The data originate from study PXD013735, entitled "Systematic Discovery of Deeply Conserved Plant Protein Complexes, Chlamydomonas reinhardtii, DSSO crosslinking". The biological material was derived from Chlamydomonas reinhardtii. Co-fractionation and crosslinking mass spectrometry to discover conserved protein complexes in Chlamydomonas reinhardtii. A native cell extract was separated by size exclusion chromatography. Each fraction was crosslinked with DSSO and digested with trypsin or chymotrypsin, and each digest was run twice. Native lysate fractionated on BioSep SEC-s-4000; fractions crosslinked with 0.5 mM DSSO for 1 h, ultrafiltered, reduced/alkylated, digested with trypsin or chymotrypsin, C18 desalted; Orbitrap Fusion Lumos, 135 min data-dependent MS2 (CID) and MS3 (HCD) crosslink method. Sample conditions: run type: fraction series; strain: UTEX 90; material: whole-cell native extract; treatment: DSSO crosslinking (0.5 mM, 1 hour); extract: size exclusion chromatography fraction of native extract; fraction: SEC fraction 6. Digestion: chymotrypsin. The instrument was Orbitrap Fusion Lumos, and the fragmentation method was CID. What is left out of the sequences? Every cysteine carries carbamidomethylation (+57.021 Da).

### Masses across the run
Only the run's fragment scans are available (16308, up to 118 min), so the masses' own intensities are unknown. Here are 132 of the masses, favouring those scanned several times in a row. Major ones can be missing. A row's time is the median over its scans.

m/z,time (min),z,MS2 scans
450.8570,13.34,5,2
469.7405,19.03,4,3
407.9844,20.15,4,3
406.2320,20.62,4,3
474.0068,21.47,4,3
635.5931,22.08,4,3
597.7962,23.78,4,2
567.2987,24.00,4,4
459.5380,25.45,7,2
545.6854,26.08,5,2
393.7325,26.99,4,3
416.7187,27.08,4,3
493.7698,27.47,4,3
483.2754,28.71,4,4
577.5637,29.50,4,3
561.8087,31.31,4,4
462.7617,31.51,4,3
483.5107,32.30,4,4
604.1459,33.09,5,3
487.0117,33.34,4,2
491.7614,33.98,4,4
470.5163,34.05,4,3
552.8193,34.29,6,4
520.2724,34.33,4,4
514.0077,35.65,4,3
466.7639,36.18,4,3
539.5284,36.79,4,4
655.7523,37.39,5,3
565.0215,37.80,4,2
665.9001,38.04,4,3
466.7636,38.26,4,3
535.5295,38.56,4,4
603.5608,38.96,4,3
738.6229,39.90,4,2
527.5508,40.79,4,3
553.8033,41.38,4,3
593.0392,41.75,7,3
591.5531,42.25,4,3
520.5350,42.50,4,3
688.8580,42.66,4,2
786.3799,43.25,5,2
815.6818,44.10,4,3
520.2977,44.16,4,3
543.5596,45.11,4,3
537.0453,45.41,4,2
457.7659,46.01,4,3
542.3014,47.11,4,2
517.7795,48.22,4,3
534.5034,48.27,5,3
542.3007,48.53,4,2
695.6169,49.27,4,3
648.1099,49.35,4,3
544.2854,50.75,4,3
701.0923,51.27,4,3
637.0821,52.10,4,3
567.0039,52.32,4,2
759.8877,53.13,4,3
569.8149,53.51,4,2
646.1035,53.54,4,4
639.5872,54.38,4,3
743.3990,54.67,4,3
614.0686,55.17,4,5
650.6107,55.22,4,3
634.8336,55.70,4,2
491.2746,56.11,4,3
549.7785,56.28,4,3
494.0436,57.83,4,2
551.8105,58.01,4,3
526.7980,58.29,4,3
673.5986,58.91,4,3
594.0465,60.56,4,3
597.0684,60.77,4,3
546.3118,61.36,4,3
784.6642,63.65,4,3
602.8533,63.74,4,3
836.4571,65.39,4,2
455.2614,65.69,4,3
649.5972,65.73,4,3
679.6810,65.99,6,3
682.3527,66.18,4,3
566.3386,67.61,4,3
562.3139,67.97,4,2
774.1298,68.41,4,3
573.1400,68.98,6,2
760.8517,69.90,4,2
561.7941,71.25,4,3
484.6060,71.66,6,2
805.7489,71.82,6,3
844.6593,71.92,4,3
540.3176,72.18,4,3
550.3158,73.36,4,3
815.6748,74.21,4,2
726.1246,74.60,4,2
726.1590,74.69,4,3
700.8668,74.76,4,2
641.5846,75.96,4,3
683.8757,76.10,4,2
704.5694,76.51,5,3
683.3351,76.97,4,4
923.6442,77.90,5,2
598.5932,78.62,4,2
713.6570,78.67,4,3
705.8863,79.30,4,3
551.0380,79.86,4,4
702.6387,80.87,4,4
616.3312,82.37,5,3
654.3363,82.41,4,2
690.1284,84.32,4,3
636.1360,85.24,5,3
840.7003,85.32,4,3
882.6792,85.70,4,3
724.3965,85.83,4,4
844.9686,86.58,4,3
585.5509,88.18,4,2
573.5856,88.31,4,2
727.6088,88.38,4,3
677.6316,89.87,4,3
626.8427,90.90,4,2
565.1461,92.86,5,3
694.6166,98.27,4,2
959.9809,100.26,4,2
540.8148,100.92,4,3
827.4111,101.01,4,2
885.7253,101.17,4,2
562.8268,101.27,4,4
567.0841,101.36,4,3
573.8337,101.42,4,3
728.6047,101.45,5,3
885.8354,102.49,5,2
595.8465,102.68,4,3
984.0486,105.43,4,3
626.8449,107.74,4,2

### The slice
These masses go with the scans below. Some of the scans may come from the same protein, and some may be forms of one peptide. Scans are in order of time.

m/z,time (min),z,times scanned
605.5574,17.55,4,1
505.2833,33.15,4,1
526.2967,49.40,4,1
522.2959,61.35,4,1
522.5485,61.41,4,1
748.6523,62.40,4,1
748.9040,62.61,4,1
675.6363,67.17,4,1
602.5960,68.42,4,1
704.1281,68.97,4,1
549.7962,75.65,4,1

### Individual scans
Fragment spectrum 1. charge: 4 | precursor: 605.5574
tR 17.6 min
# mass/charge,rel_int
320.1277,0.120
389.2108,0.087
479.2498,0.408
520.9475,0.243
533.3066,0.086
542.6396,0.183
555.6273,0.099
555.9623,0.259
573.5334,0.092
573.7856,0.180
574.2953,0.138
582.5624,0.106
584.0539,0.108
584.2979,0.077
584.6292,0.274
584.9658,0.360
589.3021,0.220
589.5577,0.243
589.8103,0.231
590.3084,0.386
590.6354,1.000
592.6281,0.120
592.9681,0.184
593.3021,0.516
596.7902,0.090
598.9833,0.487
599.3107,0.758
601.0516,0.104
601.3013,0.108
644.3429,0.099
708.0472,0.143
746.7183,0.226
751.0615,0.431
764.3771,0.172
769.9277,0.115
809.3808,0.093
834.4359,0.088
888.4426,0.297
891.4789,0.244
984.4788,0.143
Ions assigned: [(389.2108, "y(7)++"), (834.4359, "y(8) +G"), (479.2498, "y(13)+++"), (888.4426, "y(17)++"), (592.6281, "y(17)+++"), (764.3771, "y(22)+++"), (573.5334, "y(22)++++"), (644.3429, "b(6)"), (984.4788, "b(10)"), (746.7183, "b(22)+++"), (589.5577, "parent-CH4SO++++"), (601.0516, "parent-H2O++++"), (601.3013, "parent-NH3++++"), (573.7856, "y(22)++++ iso1"), (589.8103, "parent-CH4SO++++ iso1"), (592.9681, "y(17)+++ iso1")]
Ranking:
- KPAM(ox)VTPGADCKNKAGPAKVAEY [0.90]

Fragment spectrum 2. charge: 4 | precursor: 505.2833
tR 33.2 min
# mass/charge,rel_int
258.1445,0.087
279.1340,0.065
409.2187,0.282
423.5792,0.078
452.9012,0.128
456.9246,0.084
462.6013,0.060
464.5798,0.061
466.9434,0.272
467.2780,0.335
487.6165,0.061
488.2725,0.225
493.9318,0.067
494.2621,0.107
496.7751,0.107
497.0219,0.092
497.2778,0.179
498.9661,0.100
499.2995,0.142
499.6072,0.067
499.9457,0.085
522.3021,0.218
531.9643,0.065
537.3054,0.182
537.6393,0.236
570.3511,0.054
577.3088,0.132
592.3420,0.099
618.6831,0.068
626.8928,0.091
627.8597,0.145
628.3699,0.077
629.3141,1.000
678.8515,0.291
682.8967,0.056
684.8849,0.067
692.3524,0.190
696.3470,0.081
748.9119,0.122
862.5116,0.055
Ions assigned: [(409.2187, "y(3) +SRF"), (522.3021, "y(4) +L"), (592.3420, "b(11)++"), (627.8597, "b(12)++ +A"), (684.8849, "b(13)++ +N"), (456.9246, "b(13)+++"), (748.9119, "b(14)++ +Q"), (499.6072, "b(14)+++"), (537.3054, "b(15)+++ +L"), (499.9457, "b(14)+++ iso1"), (537.6393, "b(15)+++ iso1")]
Ranking:
- AIVRKTQSVEAANQLSRF [0.90]

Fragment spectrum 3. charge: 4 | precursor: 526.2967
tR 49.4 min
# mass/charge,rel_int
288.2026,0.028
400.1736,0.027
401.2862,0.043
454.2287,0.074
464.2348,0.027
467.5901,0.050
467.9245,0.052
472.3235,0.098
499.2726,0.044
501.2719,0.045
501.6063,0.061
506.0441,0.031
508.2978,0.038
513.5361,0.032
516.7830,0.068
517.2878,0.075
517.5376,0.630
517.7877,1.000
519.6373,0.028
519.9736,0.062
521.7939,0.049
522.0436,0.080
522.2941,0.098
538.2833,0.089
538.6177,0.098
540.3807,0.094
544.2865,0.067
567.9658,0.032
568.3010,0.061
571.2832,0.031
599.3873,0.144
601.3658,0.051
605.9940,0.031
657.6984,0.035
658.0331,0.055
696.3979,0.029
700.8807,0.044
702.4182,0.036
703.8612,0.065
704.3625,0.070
Ions assigned: [(288.2026, "y(2) +RL"), (401.2862, "y(3) +I"), (472.3235, "y(4) +A"), (601.3658, "y(5) +E"), (702.4182, "y(6) +T"), (700.8807, "b(14)++"), (467.5901, "b(14)+++"), (501.2719, "b(15)+++ +T"), (544.2865, "b(16)+++ +E"), (567.9658, "b(17)+++ +A"), (657.6984, "b(19)+++ +IR"), (521.7939, "parent-H2O++++"), (522.0436, "parent-NH3++++"), (467.9245, "b(14)+++ iso1"), (501.6063, "b(15)+++ iso1"), (522.2941, "parent-NH3++++ iso1"), (568.3010, "b(17)+++ iso1"), (658.0331, "b(19)+++ iso1")]
Ranking:
- DTIVKVKGGGLM(ox)GQTEAIRL [0.90]

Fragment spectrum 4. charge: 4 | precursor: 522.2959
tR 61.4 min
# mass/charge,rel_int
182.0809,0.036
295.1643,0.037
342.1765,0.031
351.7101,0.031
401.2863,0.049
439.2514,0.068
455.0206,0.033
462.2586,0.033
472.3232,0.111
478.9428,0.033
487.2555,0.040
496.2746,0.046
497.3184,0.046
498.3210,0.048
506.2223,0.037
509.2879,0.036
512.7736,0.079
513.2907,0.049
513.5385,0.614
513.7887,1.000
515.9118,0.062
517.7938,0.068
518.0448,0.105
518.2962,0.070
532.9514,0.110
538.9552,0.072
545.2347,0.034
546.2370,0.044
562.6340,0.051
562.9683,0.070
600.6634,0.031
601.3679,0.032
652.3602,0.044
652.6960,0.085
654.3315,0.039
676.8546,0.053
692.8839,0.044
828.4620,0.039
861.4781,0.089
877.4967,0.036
Compared with scan 3, this peptide measures about 16.00 Da lighter. The peaks in common include that scan's y(3), y(4) and y(5). Shifted by that mass, divided by the ion's charge: scan 3's b(14)++ to 692.8839, b(14)+++ to 462.2586, b(16)+++ to 538.9552, b(17)+++ to 562.6340, b(19)+++ to 652.3602.
Ions assigned: [(401.2863, "y(3) +IRL"), (472.3232, "y(4) +A"), (601.3679, "y(5) +E"), (351.7101, "y(6)++ +T"), (692.8839, "b(14)++"), (462.2586, "b(14)+++"), (538.9552, "b(16)+++ +TE"), (562.6340, "b(17)+++ +A"), (652.3602, "b(19)+++ +IR"), (517.7938, "parent-H2O++++"), (518.0448, "parent-NH3++++"), (518.2962, "parent-NH3++++ iso1"), (562.9683, "b(17)+++ iso1"), (652.6960, "b(19)+++ iso1")]
Ranking:
- DTIVKVKGGGLMGQTEAIRL [0.90]

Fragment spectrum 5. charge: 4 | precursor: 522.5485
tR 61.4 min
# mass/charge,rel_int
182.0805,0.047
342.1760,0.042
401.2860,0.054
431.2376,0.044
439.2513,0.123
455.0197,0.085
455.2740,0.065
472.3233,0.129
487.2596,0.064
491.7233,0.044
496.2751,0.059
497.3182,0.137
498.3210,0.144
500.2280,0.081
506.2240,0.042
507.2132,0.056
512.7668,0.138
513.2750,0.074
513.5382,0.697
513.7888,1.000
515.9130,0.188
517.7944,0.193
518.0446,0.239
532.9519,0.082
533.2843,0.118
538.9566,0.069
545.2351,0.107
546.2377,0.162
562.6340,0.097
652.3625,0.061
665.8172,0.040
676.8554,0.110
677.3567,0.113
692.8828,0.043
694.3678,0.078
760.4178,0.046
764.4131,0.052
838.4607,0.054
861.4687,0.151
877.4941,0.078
Ions assigned: [(401.2860, "y(3) +IRL"), (472.3233, "y(4) +A"), (692.8828, "b(14)++"), (538.9566, "b(16)+++ +TE"), (562.6340, "b(17)+++ +A"), (652.3625, "b(19)+++ +IR"), (517.7944, "parent-H2O++++"), (518.0446, "parent-NH3++++")]
Ranking:
- DTIVKVKGGGLMGQTEAIRL picked at isotope +1 [0.55]

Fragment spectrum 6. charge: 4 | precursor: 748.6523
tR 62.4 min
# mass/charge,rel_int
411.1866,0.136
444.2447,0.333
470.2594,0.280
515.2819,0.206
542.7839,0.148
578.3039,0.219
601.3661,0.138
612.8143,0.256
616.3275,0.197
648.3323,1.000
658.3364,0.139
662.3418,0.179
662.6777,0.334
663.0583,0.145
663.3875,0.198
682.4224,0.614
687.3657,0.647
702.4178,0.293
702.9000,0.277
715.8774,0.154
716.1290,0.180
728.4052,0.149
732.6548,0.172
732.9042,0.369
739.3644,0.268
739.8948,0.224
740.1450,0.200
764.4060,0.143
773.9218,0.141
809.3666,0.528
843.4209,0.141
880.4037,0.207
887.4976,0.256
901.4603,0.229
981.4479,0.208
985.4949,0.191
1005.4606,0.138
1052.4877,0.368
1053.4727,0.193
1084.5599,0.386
Ions assigned: [(601.3661, "y(5)"), (702.4178, "y(6) +T"), (887.4976, "y(8) +GQ"), (444.2447, "y(8)++"), (663.0583, "y(19)+++"), (1005.4606, "b(10)"), (764.4060, "b(15)-H2O++"), (732.6548, "parent-CH4SO++++"), (663.3875, "y(19)+++ iso1"), (732.9042, "parent-CH4SO++++ iso1")]
Ranking:
- SGGENAVKFDTIVKVKGGGLM(ox)GQTEAIRL [0.60]

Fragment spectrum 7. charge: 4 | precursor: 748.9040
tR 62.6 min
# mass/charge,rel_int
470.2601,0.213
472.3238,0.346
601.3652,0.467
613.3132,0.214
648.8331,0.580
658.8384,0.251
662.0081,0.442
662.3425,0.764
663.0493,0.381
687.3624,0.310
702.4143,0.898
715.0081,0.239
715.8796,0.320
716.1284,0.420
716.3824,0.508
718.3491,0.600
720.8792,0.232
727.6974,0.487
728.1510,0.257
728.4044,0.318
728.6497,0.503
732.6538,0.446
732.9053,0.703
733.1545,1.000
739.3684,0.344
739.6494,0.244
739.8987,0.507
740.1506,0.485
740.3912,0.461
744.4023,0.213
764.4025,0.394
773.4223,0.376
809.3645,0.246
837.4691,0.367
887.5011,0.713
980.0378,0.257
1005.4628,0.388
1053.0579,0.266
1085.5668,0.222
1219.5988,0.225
Ions assigned: [(472.3238, "y(4)"), (601.3652, "y(5) +E"), (702.4143, "y(6) +T"), (887.5011, "y(8) +GQ"), (663.0493, "y(19)+++"), (1005.4628, "b(10)"), (1219.5988, "b(12) +TI"), (773.4223, "b(15)++ +VKV"), (837.4691, "b(16)++ +K"), (1053.0579, "b(21)++"), (764.4025, "b(15)-H2O++"), (732.6538, "parent-CH4SO++++"), (744.4023, "parent-NH3++++"), (732.9053, "parent-CH4SO++++ iso1"), (733.1545, "parent-CH4SO++++ iso2")]
Ranking:
- SGGENAVKFDTIVKVKGGGLM(ox)GQTEAIRL picked at isotope +1 [0.90]

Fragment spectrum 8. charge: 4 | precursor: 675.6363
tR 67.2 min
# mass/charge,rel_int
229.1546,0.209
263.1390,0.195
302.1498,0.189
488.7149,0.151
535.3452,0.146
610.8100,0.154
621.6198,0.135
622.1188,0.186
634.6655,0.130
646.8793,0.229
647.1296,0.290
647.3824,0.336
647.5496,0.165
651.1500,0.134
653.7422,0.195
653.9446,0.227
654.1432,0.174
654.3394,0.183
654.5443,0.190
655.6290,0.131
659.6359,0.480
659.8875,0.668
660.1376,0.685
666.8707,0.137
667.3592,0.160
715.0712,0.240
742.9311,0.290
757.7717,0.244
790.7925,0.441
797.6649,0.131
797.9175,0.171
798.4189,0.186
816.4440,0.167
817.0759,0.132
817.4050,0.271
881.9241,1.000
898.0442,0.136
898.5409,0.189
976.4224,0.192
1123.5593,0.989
Ions assigned: [(535.3452, "y(10)++"), (742.9311, "y(14)++"), (816.4440, "y(15)++ +M(ox)"), (715.0712, "y(21)+++"), (757.7717, "y(22)+++ +K"), (790.7925, "y(23)+++ +V"), (621.6198, "y(24)++++ +I"), (646.8793, "y(25)++++ +T"), (898.5409, "b(9)"), (659.6359, "parent-CH4SO++++"), (647.1296, "y(25)++++ iso1"), (647.3824, "y(25)++++ iso2"), (659.8875, "parent-CH4SO++++ iso1"), (660.1376, "parent-CH4SO++++ iso2")]
Ranking:
- DTIVKVKGGGLM(ox)GQTEAIRLGISRAL [0.90]

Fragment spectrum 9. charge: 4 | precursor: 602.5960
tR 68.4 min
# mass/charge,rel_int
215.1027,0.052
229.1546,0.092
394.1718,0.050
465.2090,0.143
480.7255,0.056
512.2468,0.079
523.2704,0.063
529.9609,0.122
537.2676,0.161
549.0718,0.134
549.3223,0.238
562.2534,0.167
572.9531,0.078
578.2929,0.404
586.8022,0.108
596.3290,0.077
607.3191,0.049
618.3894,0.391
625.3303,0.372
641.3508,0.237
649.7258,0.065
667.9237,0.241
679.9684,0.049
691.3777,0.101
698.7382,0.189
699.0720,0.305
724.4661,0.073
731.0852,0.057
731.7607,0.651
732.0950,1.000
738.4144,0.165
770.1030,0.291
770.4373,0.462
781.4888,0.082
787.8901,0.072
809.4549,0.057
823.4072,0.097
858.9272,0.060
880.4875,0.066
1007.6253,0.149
Ions assigned: [(229.1546, "y(2) +PL"), (618.3894, "y(12)++"), (667.9237, "y(13)++ +V"), (724.4661, "y(14)++ +I"), (781.4888, "y(15)++ +N"), (649.7258, "y(18)+++ +KEQ"), (698.7382, "y(19)+++ +M(ox)"), (731.7607, "y(20)+++ +V"), (549.0718, "y(20)++++"), (770.1030, "y(21)+++ +D"), (215.1027, "b(2) +VD"), (480.7255, "b(8)++"), (537.2676, "b(9)++ +I"), (586.8022, "b(10)++ +V"), (578.2929, "b(10)-NH3++"), (549.3223, "y(20)++++ iso1"), (699.0720, "y(19)+++ iso1"), (732.0950, "y(20)+++ iso1"), (770.4373, "y(21)+++ iso1")]
Ranking:
- VDVM(ox)KEQNIVPGIKVDKGLVPL [0.90]

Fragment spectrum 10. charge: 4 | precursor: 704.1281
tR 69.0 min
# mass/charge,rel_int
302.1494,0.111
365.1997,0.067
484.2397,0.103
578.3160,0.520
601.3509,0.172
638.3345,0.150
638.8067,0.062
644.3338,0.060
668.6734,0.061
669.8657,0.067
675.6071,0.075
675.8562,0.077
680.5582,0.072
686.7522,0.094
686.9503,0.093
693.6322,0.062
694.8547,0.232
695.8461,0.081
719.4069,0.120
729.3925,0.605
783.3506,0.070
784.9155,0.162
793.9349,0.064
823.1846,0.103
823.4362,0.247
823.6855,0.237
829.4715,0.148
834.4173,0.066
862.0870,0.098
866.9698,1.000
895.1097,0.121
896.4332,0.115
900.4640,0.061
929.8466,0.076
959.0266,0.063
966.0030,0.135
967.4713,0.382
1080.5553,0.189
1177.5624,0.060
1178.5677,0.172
Ions assigned: [(866.9698, "y(15)++"), (578.3160, "y(15)+++"), (959.0266, "y(17)++ +AI"), (900.4640, "y(25)+++"), (675.6071, "y(25)++++"), (783.3506, "b(8)"), (896.4332, "b(9) +L"), (967.4713, "b(10) +A"), (1080.5553, "b(11) +I"), (675.8562, "y(25)++++ iso1")]
Ranking:
- IPEGEGEALAIPNASDIRKQLKDKGY picked at isotope +1 [0.60]

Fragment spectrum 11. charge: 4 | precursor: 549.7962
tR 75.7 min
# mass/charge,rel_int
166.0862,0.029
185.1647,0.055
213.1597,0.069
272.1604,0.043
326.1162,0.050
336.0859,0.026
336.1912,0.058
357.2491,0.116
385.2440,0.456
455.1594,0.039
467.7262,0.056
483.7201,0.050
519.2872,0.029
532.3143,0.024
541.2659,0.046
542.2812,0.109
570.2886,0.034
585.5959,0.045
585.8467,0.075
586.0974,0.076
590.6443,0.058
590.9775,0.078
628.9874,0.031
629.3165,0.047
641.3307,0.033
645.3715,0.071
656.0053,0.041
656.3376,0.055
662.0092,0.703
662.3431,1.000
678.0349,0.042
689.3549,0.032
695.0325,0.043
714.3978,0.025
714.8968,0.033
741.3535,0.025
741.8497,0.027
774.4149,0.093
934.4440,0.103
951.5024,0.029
Ions assigned: [(166.0862, "y(1) +F"), (570.2886, "y(4) +FKE"), (641.3307, "y(5) +A"), (590.6443, "y(15)+++"), (628.9874, "y(16)+++ +D"), (662.0092, "y(17)+++ +V"), (695.0325, "y(18)+++ +V"), (213.1597, "b(2) +LV"), (714.3978, "b(13)++"), (519.2872, "b(14)+++ +Q"), (185.1647, "a(2)"), (590.9775, "y(15)+++ iso1"), (629.3165, "y(16)+++ iso1"), (662.3431, "y(17)+++ iso1"), (714.8968, "b(13)++ iso1")]
Ranking:
- LVVDSKTSARQIEQAFKEF [0.90]

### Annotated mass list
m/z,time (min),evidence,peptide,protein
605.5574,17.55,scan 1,KPAM(ox)VTPGADCKNKAGPAKVAEY,ALDCHL
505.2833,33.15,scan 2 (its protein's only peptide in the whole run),AIVRKTQSVEAANQLSRF,IFT144 (rests on one peptide)
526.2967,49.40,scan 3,DTIVKVKGGGLM(ox)GQTEAIRL,rps9
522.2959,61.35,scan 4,DTIVKVKGGGLMGQTEAIRL,rps9
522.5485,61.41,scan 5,DTIVKVKGGGLMGQTEAIRL picked at isotope +1 (uncertain),"rps9, if the peptide is right"
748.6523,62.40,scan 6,SGGENAVKFDTIVKVKGGGLM(ox)GQTEAIRL (uncertain),"rps9, if the peptide is right"
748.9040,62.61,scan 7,SGGENAVKFDTIVKVKGGGLM(ox)GQTEAIRL picked at isotope +1,rps9
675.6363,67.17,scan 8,DTIVKVKGGGLM(ox)GQTEAIRLGISRAL,rps9
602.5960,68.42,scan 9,VDVM(ox)KEQNIVPGIKVDKGLVPL,ALDCHL
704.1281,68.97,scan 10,IPEGEGEALAIPNASDIRKQLKDKGY picked at isotope +1 (uncertain),"rps9, if the peptide is right"
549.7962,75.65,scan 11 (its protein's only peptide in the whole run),LVVDSKTSARQIEQAFKEF,V-type proton ATPase subunit F (A8HZ87) (rests on one peptide)

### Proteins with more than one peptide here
- Scans 1 and 9: 2 peptides of Fructose-bisphosphate aldolase 1, chloroplastic (ALDCHL, Q42690). These scans cover residues 112-133 and 246-268 of its 377 residues.
- Scans 3, 4, 7 and 8: 3 peptides of Small ribosomal subunit protein uS9c (rps9, O20029). These scans cover residues 84-118 of its 191 residues. Scans 5, 6 and 10 may belong here too.